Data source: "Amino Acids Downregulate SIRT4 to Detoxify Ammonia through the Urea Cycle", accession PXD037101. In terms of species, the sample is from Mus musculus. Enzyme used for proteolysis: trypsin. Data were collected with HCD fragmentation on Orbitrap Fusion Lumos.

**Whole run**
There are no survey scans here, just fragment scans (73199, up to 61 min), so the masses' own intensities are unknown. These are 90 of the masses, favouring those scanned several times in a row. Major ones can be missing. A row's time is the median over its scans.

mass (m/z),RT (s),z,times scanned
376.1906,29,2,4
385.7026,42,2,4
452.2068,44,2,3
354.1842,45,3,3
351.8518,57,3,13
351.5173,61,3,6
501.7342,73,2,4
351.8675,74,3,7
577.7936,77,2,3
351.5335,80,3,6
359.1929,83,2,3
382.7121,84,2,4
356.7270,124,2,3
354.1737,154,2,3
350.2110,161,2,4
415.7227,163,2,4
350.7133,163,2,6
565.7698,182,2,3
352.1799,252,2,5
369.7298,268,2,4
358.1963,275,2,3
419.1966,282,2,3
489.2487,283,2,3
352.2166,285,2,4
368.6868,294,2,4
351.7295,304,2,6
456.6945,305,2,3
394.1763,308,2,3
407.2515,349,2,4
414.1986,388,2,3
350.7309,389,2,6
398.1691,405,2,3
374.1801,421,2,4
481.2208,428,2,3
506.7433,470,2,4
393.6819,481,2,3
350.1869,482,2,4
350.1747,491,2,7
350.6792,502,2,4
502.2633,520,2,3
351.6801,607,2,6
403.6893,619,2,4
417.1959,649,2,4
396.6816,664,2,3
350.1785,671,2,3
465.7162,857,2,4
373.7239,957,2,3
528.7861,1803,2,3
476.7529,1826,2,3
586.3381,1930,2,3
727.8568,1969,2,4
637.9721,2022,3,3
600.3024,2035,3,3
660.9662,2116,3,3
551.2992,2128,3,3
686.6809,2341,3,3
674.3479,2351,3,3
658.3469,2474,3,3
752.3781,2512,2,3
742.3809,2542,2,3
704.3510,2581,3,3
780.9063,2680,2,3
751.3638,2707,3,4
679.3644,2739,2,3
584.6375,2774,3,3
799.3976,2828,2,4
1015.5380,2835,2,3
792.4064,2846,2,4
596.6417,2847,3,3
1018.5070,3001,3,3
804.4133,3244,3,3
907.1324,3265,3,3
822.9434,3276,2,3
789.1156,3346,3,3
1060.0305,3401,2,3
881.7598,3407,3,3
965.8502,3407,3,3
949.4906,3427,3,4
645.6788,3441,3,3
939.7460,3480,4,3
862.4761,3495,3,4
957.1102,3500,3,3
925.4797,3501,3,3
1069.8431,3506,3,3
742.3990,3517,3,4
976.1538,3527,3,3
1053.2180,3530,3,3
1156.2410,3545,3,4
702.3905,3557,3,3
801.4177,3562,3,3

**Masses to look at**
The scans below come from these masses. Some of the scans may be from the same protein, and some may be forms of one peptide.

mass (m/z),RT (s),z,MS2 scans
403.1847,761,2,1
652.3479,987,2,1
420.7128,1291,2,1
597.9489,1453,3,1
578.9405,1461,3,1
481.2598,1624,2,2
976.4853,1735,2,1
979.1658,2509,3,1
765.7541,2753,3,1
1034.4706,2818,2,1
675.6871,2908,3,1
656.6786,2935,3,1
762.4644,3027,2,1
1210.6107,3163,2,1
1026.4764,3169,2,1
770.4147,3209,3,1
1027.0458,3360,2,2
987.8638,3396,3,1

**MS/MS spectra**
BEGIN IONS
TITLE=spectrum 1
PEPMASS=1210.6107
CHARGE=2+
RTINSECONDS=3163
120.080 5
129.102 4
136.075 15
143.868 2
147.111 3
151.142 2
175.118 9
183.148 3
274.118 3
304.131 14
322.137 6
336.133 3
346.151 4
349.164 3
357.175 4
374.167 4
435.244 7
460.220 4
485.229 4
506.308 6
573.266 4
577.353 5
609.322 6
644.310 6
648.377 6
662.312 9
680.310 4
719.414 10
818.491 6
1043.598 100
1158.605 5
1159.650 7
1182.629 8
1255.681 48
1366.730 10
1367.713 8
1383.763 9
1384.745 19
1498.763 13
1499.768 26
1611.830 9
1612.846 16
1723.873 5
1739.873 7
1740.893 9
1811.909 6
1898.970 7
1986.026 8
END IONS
Annotated peaks:
mz,ion
120.08,Imm-F
136.08,Imm-Y
175.12,y(1)
304.13,b(3)-H2O
322.14,b(3)
357.18,internal-QLD
374.17,internal-SSAQ
506.31,y(4)
577.35,y(5)
648.38,y(6)
662.31,b(7)-H2O
719.41,y(7)
818.49,y(8)
1043.60,y(11)
1158.61,y(12)
1255.68,y(13)
1366.73,y(14)-H2O
1367.71,y(14)-NH3
1384.75,y(14)
1499.77,y(15)
1612.85,y(16)
1723.87,y(17)-NH3
1740.89,y(17)
1811.91,y(18)
1898.97,y(19)
1986.03,y(20)
Putative IDs:
1) ASYISSAQLDQ[Deamidated]PDPGAVAAAAIFR 0.95

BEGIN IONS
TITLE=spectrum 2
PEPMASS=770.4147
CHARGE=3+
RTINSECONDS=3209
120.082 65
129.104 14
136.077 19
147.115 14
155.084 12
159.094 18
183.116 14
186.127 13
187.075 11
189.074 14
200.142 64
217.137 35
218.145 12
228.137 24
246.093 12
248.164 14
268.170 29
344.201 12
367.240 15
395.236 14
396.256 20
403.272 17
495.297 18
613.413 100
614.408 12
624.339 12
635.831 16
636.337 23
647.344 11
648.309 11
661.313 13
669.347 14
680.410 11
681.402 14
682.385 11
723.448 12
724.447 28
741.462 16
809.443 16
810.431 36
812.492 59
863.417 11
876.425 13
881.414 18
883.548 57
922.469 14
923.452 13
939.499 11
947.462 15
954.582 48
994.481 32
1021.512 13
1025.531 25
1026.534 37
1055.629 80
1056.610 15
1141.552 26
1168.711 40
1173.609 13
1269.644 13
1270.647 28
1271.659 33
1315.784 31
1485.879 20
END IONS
Annotated peaks:
mz,ion
120.08,Imm-F
129.10,y(1)-H2O
136.08,Imm-Y
147.12,y(1)
189.07,b(2)
200.14,y(2)-H2O
246.09,b(3)
403.27,y(3)
613.41,y(5)
661.31,b(8)
724.45,y(6)-NH3
741.46,y(6)
812.49,y(7)
883.55,y(8)
954.58,y(9)
994.48,b(11)
1055.63,y(10)
1141.55,b(12)
1168.71,y(11)
1315.78,y(12)
1485.88,y(14)
Putative IDs:
1) MGGSSGALYGLFLTAAAQPLK[Carbamidomethyl]AK 0.75
2) none of these 0.25

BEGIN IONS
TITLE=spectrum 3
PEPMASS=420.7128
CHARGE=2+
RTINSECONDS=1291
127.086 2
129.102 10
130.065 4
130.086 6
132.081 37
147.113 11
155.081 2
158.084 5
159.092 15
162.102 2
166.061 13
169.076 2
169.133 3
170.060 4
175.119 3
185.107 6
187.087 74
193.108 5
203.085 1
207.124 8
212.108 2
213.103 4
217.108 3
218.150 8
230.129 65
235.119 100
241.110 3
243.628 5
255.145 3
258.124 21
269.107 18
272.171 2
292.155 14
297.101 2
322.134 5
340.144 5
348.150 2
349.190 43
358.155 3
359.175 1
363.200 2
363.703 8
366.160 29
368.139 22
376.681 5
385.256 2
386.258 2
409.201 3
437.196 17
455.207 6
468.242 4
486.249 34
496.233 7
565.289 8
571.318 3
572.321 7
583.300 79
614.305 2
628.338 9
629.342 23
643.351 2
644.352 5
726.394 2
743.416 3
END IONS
Annotated peaks:
mz,ion
129.10,y(1)-H2O
130.09,y(1)-NH3
147.11,y(1)
159.09,Imm-W
203.09,internal-MA
207.12,internal-PH-CO
218.15,y(2)
230.13,a(2)
235.12,internal-PH
241.11,internal-HM-CO
243.63,y(4) 2+
258.12,b(2)
269.11,internal-HM
292.16,y(5) 2+
340.14,internal-HMA
349.19,y(3)
366.16,internal-PHM
376.68,y(6)-NH3 2+
437.20,internal-PHMA
468.24,y(4)-H2O
486.25,y(4)
583.30,y(5)
Putative IDs:
1) AWPHMAK 0.99

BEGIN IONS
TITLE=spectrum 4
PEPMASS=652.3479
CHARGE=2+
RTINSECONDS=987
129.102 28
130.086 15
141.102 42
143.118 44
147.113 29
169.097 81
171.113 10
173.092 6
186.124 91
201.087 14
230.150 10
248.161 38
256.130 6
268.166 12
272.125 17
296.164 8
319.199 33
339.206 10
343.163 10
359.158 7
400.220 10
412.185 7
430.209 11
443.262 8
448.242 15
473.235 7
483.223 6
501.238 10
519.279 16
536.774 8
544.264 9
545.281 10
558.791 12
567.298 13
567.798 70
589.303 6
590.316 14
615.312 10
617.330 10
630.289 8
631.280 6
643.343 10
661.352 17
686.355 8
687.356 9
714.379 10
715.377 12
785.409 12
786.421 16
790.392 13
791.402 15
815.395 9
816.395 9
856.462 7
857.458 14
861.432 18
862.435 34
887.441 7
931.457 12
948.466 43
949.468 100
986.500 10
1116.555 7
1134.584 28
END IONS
Annotated peaks:
mz,ion
129.10,y(1)-H2O
130.09,y(1)-NH3
143.12,a(2)
147.11,y(1)
171.11,b(2)
230.15,y(2)-H2O
248.16,y(2)
272.13,internal-AEA
319.20,y(3)
339.21,b(3)-NH3
343.16,internal-AEAA
359.16,internal-SAEA
443.26,b(4)
448.24,y(4)
473.24,internal-K[Carbamidomethyl]SAE
519.28,y(5)
567.30,y(11) 2+
590.32,y(6)
643.34,b(6)
661.35,y(7)
714.38,b(7)
790.39,y(8)
856.46,b(9)
861.43,y(9)
948.47,y(10)
1116.56,y(11)-NH3
Putative IDs:
1) AVK[Carbamidomethyl]SAEAAAEATK 0.90

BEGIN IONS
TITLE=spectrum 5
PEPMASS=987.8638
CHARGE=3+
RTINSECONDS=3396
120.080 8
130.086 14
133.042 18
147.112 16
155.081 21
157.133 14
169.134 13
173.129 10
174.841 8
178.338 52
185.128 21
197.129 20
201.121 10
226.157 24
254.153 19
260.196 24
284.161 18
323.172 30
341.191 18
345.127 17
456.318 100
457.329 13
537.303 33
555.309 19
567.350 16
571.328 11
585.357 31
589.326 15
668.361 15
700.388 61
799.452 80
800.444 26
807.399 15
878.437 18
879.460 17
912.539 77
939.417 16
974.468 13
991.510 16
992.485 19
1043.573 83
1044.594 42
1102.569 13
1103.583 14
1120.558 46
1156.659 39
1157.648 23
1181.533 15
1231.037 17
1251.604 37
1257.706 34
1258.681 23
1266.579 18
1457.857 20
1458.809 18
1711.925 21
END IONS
Annotated peaks:
mz,ion
120.08,Imm-F
130.09,y(1)-NH3
147.11,y(1)
155.08,internal-PG
157.13,a(2)
169.13,internal-PV-CO
173.13,internal-SL-CO
185.13,b(2)
197.13,internal-PV
201.12,internal-SL
260.20,y(2)
456.32,y(4)
555.31,internal-PGVSLT
567.35,y(5)-H2O
571.33,b(6)-H2O
585.36,y(5)
589.33,b(6)
700.39,y(6)
799.45,y(7)
807.40,b(8)
878.44,b(9)
912.54,y(8)
991.51,b(10)
1043.57,y(9)
1102.57,b(11)-H2O
1120.56,b(11)
1156.66,y(10)
1251.60,b(12)
1257.71,y(11)
Putative IDs:
1) ALVGTFMSALEMPGVSLTLMLVDEPVLK 0.99

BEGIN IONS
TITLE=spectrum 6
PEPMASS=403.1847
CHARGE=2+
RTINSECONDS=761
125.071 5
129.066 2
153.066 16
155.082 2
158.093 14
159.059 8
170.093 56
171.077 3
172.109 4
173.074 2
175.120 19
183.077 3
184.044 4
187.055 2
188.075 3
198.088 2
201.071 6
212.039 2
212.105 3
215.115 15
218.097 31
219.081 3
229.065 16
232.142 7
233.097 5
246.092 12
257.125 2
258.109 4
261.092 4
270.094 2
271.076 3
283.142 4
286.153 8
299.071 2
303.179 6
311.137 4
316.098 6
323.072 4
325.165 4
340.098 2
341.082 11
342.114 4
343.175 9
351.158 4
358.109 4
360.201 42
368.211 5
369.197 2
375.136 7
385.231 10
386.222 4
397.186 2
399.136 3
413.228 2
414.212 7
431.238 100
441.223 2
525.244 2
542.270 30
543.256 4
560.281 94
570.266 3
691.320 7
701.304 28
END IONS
Annotated peaks:
mz,ion
129.07,internal-AG
158.09,y(1)-NH3
175.12,y(1)
215.12,y(2)-NH3
218.10,a(2)
229.07,b(2)-NH3
232.14,y(2)
233.10,internal-ME-CO
246.09,b(2)
257.13,internal-AGAG
258.11,internal-EAG
261.09,internal-ME
286.15,y(3)-NH3
303.18,y(3)
343.18,y(4)-NH3
358.11,b(3)-NH3
360.20,y(4)
375.14,b(3)
414.21,y(5)-NH3
431.24,y(5)
542.27,y(6)-H2O
543.26,y(6)-NH3
560.28,y(6)
691.32,y(7)
Putative IDs:
1) NMEAGAGR 0.99

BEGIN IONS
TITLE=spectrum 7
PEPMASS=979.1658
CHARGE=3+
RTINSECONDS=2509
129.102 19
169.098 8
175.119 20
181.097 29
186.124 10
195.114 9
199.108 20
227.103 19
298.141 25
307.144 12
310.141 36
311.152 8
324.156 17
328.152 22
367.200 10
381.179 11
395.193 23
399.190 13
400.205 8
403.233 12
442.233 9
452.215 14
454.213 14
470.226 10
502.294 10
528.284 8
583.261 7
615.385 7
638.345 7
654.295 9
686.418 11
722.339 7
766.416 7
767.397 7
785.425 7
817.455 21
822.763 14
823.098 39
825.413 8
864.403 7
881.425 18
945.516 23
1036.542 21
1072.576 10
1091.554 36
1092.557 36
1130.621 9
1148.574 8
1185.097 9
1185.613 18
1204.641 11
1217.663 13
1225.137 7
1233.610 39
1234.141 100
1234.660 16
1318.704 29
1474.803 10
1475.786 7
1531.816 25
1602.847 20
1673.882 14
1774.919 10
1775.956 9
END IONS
Annotated peaks:
mz,ion
175.12,y(1)
298.14,internal-PEA
324.16,internal-EPP
395.19,internal-PPEA
403.23,y(3)
452.22,b(5)-H2O
470.23,b(5)
502.29,y(4)
615.39,y(5)
686.42,y(6)
766.42,y(14) 2+
817.46,y(7)
864.40,b(9)
945.52,y(8)
1036.54,y(20) 2+
1130.62,y(9)
1185.10,y(23) 2+
1217.66,y(10)
1225.14,y(24)-NH3 2+
1318.70,y(11)
1474.80,y(13)
1531.82,y(14)
1602.85,y(15)
1673.88,y(16)
1774.92,y(17)
Putative IDs:
1) AAPTEPPEAPEATAAGGVTSK[Carbamidomethyl]QMALVLDR 0.90

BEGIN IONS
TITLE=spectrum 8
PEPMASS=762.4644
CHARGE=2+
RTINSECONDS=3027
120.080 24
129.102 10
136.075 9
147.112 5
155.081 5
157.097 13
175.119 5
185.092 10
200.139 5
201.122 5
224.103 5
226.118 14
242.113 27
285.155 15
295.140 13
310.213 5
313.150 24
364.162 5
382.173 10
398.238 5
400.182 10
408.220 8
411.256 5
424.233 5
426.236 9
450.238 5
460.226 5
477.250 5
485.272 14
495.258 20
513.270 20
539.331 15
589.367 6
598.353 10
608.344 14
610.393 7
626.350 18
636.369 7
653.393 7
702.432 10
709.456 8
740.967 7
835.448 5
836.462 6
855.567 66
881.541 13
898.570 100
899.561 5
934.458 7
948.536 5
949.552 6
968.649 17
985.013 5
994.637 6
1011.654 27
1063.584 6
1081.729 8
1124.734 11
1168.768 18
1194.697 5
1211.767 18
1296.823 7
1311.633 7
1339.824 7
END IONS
Annotated peaks:
mz,ion
129.10,y(1)-H2O
147.11,y(1)
155.08,internal-PG
157.10,a(2)
185.09,b(2)
201.12,internal-SL
224.10,b(3)-H2O
226.12,internal-PGA
242.11,b(3)
285.16,a(4)
295.14,b(4)-H2O
310.21,internal-LPV
313.15,b(4)
382.17,b(5)-H2O
400.18,b(5)
411.26,internal-SLLP
426.24,internal-PGASL
485.27,a(6)
495.26,b(6)-H2O
513.27,b(6)
589.37,y(5)
598.35,a(7)
608.34,b(7)-H2O
626.35,b(7)
653.39,internal-PVLTK[Carbamyl]A
881.54,y(8)-NH3
898.57,y(8)
994.64,y(9)-NH3
1011.65,y(9)
1124.73,y(10)
1211.77,y(11)
1339.82,y(13)
Putative IDs:
1) SPGASLLPVLTK[Carbamyl]AVK 0.90

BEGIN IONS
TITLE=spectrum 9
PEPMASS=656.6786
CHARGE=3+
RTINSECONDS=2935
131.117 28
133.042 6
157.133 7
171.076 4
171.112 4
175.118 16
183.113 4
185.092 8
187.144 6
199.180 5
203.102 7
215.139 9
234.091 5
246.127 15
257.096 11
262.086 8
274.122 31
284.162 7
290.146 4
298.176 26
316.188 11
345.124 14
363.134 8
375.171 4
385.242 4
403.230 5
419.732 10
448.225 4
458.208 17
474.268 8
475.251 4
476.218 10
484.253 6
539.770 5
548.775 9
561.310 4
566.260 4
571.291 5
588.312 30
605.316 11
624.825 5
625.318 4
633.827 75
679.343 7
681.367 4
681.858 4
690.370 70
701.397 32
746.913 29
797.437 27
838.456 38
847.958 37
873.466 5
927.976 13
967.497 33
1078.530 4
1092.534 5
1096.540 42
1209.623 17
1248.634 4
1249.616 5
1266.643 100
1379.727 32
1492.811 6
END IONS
Annotated peaks:
mz,ion
133.04,Imm-C(cam)
171.11,internal-IG
175.12,y(1)
185.09,internal-TT-H2O
187.14,internal-TL-CO
203.10,internal-TT
215.14,internal-TL
234.09,internal-C[Carbamidomethyl]T-CO
246.13,a(2)
262.09,internal-C[Carbamidomethyl]T
274.12,b(2)
290.15,y(2)
298.18,internal-TTL-H2O
316.19,internal-TTL
345.12,internal-C[Carbamidomethyl]TT-H2O
363.13,internal-C[Carbamidomethyl]TT
375.17,b(3)
403.23,y(3)
419.73,y(7) 2+
448.23,a(4)
458.21,b(4)-H2O
474.27,y(4)
475.25,y(8)-H2O 2+
476.22,b(4)
484.25,y(8) 2+
539.77,y(9)-H2O 2+
548.78,y(9) 2+
571.29,b(5)-H2O
588.31,y(5)
605.32,y(10) 2+
624.83,y(11)-H2O 2+
625.32,b(11)-H2O 2+
633.83,y(11) 2+
681.37,y(12)-H2O 2+
681.86,b(12)-H2O 2+
690.37,y(12) 2+
701.40,y(6)
746.91,y(13) 2+
797.44,y(14) 2+
838.46,y(7)
847.96,y(15) 2+
927.98,y(16) 2+
967.50,y(8)
1078.53,y(9)-H2O
1096.54,y(9)
1209.62,y(10)
1248.63,y(11)-H2O
1249.62,b(11)-H2O
1266.64,y(11)
1379.73,y(12)
1492.81,y(13)
Putative IDs:
1) IC[Carbamidomethyl]TTLIGLEEHLNALDR 0.99

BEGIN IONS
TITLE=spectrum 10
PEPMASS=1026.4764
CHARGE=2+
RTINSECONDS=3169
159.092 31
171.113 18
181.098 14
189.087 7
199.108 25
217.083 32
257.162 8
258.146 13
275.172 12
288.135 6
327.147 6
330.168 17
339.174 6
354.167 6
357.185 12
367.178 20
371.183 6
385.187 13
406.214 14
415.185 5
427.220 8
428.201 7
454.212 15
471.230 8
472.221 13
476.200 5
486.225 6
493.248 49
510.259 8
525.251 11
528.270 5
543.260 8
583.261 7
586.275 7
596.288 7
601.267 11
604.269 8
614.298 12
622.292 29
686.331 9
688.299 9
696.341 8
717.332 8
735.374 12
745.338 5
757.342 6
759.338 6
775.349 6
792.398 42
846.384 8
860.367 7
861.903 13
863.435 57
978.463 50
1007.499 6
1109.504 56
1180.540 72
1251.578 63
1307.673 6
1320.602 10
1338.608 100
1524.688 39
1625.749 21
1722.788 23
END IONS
Annotated peaks:
mz,ion
159.09,Imm-W
171.11,internal-GL
181.10,internal-PT-H2O
189.09,a(2)
199.11,internal-PT
217.08,b(2)
257.16,y(2)-H2O
258.15,y(2)-NH3
275.17,y(2)
288.14,internal-TW
330.17,b(3)
367.18,internal-PTW-H2O
385.19,internal-PTW
406.21,y(3)
427.22,b(4)
472.22,internal-PTWS
493.25,y(4)
510.26,b(5)-H2O
528.27,b(5)
543.26,internal-PTWSA
614.30,internal-PTWSAA
622.29,y(5)
696.34,b(6)-H2O
735.37,y(6)
792.40,y(7)
861.90,y(16) 2+
863.44,y(8)
978.46,y(9)
1109.50,y(10)
1180.54,y(11)
1251.58,y(12)
1320.60,y(13)-H2O
1338.61,y(13)
1524.69,y(14)
1625.75,y(15)
1722.79,y(16)
Putative IDs:
1) TDLPTWSAAMDAGLESMQK 0.99

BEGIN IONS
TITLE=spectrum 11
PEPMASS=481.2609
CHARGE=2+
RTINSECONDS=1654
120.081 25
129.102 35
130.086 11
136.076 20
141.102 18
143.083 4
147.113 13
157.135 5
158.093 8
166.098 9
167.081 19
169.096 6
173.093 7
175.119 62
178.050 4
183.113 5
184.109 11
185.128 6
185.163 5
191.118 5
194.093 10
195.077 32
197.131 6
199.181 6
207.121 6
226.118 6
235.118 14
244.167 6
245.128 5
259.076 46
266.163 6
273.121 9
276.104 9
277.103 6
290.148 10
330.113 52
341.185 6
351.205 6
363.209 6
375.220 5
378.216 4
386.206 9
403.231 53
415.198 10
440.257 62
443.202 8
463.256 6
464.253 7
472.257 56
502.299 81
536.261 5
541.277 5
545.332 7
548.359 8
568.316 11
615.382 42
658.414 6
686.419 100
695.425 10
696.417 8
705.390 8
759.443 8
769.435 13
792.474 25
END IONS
Relative to scan 7, this peptide measures about 1973.97 Da lighter. The peaks in common include that scan's y(1), y(3), y(4), y(5) and y(6).
Annotated peaks:
mz,ion
157.14,internal-AL-CO
158.09,y(1)-NH3
175.12,y(1)
185.13,internal-AL
259.08,b(2)-NH3
273.12,y(2)-NH3
276.10,b(2)
290.15,y(2)
330.11,b(3)-NH3
386.21,y(3)-NH3
403.23,y(3)
443.20,b(4)-NH3
472.26,prec-H2O 2+
502.30,y(4)
541.28,b(5)-H2O
615.38,y(5)
686.42,y(6)
Putative IDs:
1) QM[Oxidation]ALVLDR 0.99

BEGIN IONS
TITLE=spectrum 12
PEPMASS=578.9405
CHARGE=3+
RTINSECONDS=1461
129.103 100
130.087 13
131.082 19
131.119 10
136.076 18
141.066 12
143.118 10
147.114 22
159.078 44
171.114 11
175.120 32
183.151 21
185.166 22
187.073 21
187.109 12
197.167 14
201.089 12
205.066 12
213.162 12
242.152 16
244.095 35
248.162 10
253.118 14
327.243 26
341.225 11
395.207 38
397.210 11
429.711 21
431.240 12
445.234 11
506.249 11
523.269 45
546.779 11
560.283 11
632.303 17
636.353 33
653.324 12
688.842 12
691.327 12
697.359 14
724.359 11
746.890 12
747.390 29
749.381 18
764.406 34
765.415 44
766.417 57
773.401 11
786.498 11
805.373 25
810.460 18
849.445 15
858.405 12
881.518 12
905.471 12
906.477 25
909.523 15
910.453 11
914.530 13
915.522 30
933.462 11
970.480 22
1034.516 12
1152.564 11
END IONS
Against scan 6, this peptide measures about 929.44 Da heavier. The peaks in common include that scan's y(1), y(5), y(6) and y(7).
Annotated peaks:
mz,ion
131.08,a(2)
141.07,b(2)-H2O
159.08,b(2)
175.12,y(1)
431.24,y(5)
560.28,y(6)
653.32,y(13) 2+
688.84,y(14) 2+
691.33,y(7)
724.36,y(15) 2+
805.37,y(8)
933.46,y(9)
1034.52,y(10)
Putative IDs:
1) SAEAAAEATKNMEAGAGR 0.99

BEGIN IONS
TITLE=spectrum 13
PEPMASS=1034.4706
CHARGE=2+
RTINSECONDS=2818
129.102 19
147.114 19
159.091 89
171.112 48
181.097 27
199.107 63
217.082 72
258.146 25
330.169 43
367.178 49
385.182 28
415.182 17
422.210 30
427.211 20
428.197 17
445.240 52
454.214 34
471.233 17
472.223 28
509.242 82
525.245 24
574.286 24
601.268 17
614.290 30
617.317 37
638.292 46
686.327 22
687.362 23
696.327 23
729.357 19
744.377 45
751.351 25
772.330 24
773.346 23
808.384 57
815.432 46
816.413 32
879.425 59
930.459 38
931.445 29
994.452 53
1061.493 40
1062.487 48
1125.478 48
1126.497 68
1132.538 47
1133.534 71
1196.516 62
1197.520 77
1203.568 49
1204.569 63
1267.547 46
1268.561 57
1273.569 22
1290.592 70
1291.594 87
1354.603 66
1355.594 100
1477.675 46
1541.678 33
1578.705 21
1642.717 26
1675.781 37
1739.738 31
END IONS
Against scan 10, the neutral mass is about 15.99 Da heavier. Recurring here: that scan's b(2), b(3) and b(4). Moved by the same mass: that scan's y(3) to 422.21, y(4) to 509.24, y(5) to 638.29, y(6) to 751.35, y(7) to 808.38.
Annotated peaks:
mz,ion
129.10,y(1)-H2O
147.11,y(1)
159.09,Imm-W
217.08,b(2)
258.15,y(2)-NH3
330.17,b(3)
422.21,y(3)
427.21,b(4)
445.24,y(4)-CH4SO
472.22,internal-PTWS
509.24,y(4)
574.29,y(5)-CH4SO
614.29,internal-PTWSAA
638.29,y(5)
696.33,b(6)-H2O
751.35,y(6)
808.38,y(7)
815.43,y(8)-CH4SO
879.43,y(8)
930.46,y(9)-CH4SO
994.45,y(9)
1061.49,y(10)-CH4SO
1062.49,y(10)-CH4SO iso1
1125.48,y(10)
1132.54,y(11)-CH4SO
1196.52,y(11)
1197.52,y(11) iso1
1203.57,y(12)-CH4SO
1204.57,y(12)-CH4SO iso1
1267.55,y(12)
1268.56,y(12) iso1
1290.59,y(13)-CH4SO
1291.59,y(13)-CH4SO iso1
1354.60,y(13)
1541.68,b(15)-H2O
Putative IDs:
1) TDLPTWSAAMDAGLESM[Oxidation]QK 0.99

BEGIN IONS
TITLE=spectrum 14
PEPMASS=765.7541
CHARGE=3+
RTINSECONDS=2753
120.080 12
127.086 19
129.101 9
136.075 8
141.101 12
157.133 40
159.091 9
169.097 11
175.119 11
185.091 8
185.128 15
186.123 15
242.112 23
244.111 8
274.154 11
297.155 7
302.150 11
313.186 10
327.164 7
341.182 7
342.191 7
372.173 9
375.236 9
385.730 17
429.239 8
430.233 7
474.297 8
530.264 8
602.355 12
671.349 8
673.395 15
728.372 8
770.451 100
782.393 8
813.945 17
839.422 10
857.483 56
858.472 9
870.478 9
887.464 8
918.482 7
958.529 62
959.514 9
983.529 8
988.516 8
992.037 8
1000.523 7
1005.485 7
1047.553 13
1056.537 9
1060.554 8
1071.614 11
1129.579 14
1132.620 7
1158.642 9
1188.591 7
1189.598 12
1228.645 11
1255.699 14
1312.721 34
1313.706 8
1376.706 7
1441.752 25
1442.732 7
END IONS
Annotated peaks:
mz,ion
141.10,internal-PA-CO
157.13,a(2)
159.09,Imm-W
169.10,internal-PA
175.12,y(1)
185.09,internal-PS
185.13,b(2)
242.11,internal-GPS
297.16,internal-PAQ
313.19,b(3)
375.24,y(3)
385.73,y(7) 2+
429.24,y(8) 2+
474.30,y(4)
602.36,y(5)
673.40,y(6)
770.45,y(7)
813.95,y(15) 2+
857.48,y(8)
870.48,y(16) 2+
958.53,y(9)
983.53,b(8)
992.04,y(18) 2+
1047.55,y(19)-NH3 2+
1071.61,y(10)
1158.64,y(11)
1255.70,y(12)
1312.72,y(13)
1441.75,y(14)
Putative IDs:
1) AIQGWLK[Carbamidomethyl]EGPSLTSPAQVLSR 0.90

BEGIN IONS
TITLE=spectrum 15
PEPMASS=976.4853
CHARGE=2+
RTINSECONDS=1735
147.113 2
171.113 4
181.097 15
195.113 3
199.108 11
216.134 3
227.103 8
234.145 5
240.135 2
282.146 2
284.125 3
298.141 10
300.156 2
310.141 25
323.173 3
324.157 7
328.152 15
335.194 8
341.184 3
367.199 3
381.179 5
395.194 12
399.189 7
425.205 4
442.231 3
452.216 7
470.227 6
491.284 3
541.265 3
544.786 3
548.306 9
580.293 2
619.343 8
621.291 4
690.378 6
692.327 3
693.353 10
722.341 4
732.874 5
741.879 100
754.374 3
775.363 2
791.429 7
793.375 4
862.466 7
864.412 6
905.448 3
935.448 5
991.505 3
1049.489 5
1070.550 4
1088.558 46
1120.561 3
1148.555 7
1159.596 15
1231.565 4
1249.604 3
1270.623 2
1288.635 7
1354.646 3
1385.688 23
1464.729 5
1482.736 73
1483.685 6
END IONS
Relative to scan 7, this peptide measures about 983.52 Da lighter. Shared peaks include that scan's b(5) and b(9). Moved by the same mass, divided by the ion's charge: scan 7's y(10) to 234.15 (y(2) here), y(13) to 491.28 (y(5) here), y(14) to 548.31 (y(6) here), y(16) to 690.38 (y(8) here), y(20) 2+ to 544.79 (y(12) 2+ here).
Annotated peaks:
mz,ion
147.11,y(1)
171.11,internal-PT-CO
181.10,internal-PT-H2O
195.11,internal-PP
199.11,internal-PT
216.13,y(2)-H2O
227.10,internal-EP
234.15,y(2)
240.14,b(3)
298.14,internal-PEA
310.14,internal-PTE-H2O
323.17,b(4)-H2O
324.16,internal-EPP
328.15,internal-PTE
335.19,y(3)
341.18,b(4)
395.19,internal-PPEA
399.19,internal-APTE
425.21,internal-PTEP
442.23,a(5)
452.22,b(5)-H2O
470.23,b(5)
491.28,y(5)
541.27,internal-PEATAA
544.79,y(12) 2+
548.31,y(6)
619.34,y(7)
621.29,internal-PPEAPE
690.38,y(8)
693.35,y(15) 2+
732.87,y(16)-H2O 2+
741.88,y(16) 2+
775.36,b(8)-H2O
791.43,y(9)
793.38,b(8)
862.47,y(10)
864.41,b(9)
905.45,y(19) 2+
991.51,y(11)
1070.55,y(12)-H2O
1088.56,y(12)
1159.60,y(13)
1270.62,y(14)-H2O
1288.64,y(14)
1385.69,y(15)
1464.73,y(16)-H2O
1482.74,y(16)
Putative IDs:
1) AAPTEPPEAPEATAAGGVTSK 0.99

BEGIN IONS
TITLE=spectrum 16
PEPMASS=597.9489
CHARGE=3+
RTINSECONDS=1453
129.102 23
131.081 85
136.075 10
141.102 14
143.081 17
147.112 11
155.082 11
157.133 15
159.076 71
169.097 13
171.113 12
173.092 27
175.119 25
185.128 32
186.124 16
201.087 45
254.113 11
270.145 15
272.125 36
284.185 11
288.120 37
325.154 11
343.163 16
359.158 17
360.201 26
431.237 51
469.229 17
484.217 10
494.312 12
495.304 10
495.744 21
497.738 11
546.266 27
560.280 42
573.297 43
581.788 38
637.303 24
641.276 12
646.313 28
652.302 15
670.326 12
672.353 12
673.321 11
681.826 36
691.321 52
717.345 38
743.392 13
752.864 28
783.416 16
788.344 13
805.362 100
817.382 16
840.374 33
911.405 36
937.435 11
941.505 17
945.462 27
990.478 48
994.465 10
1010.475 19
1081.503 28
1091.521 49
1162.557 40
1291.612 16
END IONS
Against scan 12, this peptide measures about 57.03 Da heavier. Shared peaks include scan 12's b(2), y(1), y(5), y(6), y(7) and y(8). Moved by the same mass, divided by the ion's charge: that scan's y(9) to 990.48, y(10) to 1091.52, y(13) 2+ to 681.83, y(14) 2+ to 717.35, y(15) 2+ to 752.86.
Annotated peaks:
mz,ion
131.08,a(2)
143.08,internal-AA
155.08,internal-AT-H2O
159.08,b(2)
173.09,internal-AT
175.12,y(1)
201.09,internal-AE
272.13,y(6)-NH3 2+
288.12,b(3)
343.16,internal-AEAA
359.16,b(4)
360.20,y(4)
431.24,y(5)
495.74,y(9) 2+
546.27,y(10) 2+
560.28,y(6)
581.79,y(11) 2+
637.30,y(12)-H2O 2+
646.31,y(12) 2+
681.83,y(13) 2+
691.32,y(7)
717.35,y(14) 2+
752.86,y(15) 2+
788.34,y(8)-NH3
805.36,y(8)
817.38,y(16) 2+
990.48,y(9)
1091.52,y(10)
1162.56,y(11)
1291.61,y(12)
Putative IDs:
1) SAEAAAEATK[Carbamidomethyl]NMEAGAGR 0.90

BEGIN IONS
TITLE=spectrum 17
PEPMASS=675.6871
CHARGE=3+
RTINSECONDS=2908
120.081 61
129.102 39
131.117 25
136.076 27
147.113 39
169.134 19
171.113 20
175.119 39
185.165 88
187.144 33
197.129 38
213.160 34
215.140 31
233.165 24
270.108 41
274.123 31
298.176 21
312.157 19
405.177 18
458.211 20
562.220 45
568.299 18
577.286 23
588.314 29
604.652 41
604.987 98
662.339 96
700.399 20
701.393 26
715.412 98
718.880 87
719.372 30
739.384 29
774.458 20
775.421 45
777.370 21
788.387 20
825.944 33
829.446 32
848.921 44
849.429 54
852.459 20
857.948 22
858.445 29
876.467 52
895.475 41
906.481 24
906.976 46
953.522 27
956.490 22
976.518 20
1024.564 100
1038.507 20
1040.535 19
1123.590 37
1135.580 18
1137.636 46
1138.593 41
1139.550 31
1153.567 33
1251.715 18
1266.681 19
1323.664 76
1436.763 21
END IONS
Compared with scan 9, this peptide measures about 57.03 Da heavier. Shared peaks include that scan's b(2), y(1), y(5) and y(6). Shifted by that mass, divided by the ion's charge: scan 9's y(7) to 895.48, y(9) to 1153.57, y(9) 2+ to 577.29, y(11) to 1323.66, y(11) 2+ to 662.34.
Annotated peaks:
mz,ion
175.12,y(1)
274.12,b(2)
458.21,b(4)-H2O
577.29,y(9) 2+
588.31,y(5)
662.34,y(11) 2+
701.39,y(6)
718.88,y(12) 2+
719.37,b(12) 2+
775.42,y(13) 2+
825.94,y(14) 2+
876.47,y(15) 2+
895.48,y(7)
956.49,y(16) 2+
1153.57,y(9)
1323.66,y(11)
1436.76,y(12)
Putative IDs:
1) IC[Carbamidomethyl]TTLIGLEEH[Carbamidomethyl]LNALDR 0.90

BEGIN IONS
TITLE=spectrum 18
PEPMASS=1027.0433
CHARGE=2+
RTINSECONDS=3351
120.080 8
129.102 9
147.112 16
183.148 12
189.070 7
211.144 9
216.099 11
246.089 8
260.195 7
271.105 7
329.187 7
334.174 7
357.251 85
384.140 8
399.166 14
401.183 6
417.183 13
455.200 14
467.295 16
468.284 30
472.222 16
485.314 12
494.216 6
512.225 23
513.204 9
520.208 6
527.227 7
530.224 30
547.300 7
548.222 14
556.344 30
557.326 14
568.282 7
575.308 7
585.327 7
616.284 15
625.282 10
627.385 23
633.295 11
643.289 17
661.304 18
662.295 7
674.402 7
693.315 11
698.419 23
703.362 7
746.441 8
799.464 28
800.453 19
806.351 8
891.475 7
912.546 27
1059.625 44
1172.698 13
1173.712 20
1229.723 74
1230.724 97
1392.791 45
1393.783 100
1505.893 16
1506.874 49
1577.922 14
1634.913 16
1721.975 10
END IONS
Annotated peaks:
mz,ion
120.08,Imm-F
129.10,y(1)-H2O
147.11,y(1)
183.15,internal-PL-CO
189.07,b(2)
211.14,internal-PL
216.10,internal-SGA
246.09,b(3)
260.20,y(2)
334.17,internal-LYG
357.25,y(3)
467.30,y(4)-H2O
468.28,y(4)-NH3
485.31,y(4)
548.22,b(7)
556.34,y(5)
627.39,y(6)
643.29,b(8)-H2O
661.30,b(8)
698.42,y(7)
799.46,y(8)
806.35,b(9)-H2O
912.55,y(9)
1059.63,y(10)
1172.70,y(11)
1229.72,y(12)
1230.72,y(12) iso1
1392.79,y(13)
1505.89,y(14)
Putative IDs:
1) MGGSSGALYGLFLTAAAQPLK 0.99

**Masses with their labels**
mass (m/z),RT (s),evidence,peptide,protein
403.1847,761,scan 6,NMEAGAGR,Tkfc
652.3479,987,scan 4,AVK[Carbamidomethyl]SAEAAAEATK,Tkfc
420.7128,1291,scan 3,AWPHMAK,Tkfc
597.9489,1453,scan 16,SAEAAAEATK[Carbamidomethyl]NMEAGAGR,Tkfc
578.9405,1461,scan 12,SAEAAAEATKNMEAGAGR,Tkfc
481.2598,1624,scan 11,QM[Oxidation]ALVLDR,Tkfc
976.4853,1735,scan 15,AAPTEPPEAPEATAAGGVTSK,Tkfc
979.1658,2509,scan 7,AAPTEPPEAPEATAAGGVTSK[Carbamidomethyl]QMALVLDR,Tkfc
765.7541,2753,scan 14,AIQGWLK[Carbamidomethyl]EGPSLTSPAQVLSR,Tkfc
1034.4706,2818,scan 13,TDLPTWSAAMDAGLESM[Oxidation]QK,Tkfc
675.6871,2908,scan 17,IC[Carbamidomethyl]TTLIGLEEH[Carbamidomethyl]LNALDR,Tkfc
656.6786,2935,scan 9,IC[Carbamidomethyl]TTLIGLEEHLNALDR,Tkfc
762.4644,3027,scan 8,SPGASLLPVLTK[Carbamyl]AVK,Tkfc
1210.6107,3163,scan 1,ASYISSAQLDQ[Deamidated]PDPGAVAAAAIFR,Tkfc
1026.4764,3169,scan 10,TDLPTWSAAMDAGLESMQK,Tkfc
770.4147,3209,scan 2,MGGSSGALYGLFLTAAAQPLK[Carbamidomethyl]AK (uncertain),"Tkfc, if the peptide is right"
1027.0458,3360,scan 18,MGGSSGALYGLFLTAAAQPLK,Tkfc
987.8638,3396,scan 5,ALVGTFMSALEMPGVSLTLMLVDEPVLK,Tkfc

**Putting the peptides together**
- Scans 1, 3, 4, 5, 6, 7, 8, 9, 10, 11, 12, 13, 14, 15, 16, 17 and 18: 14 peptides of Triokinase/FMN cyclase (Tkfc, Q8VC30). These scans cover residues 298-325, 335-341, 352-397, 414-434, 443-463, 466-484 and 511-567 of its 578 residues. Scan 2 may belong here too.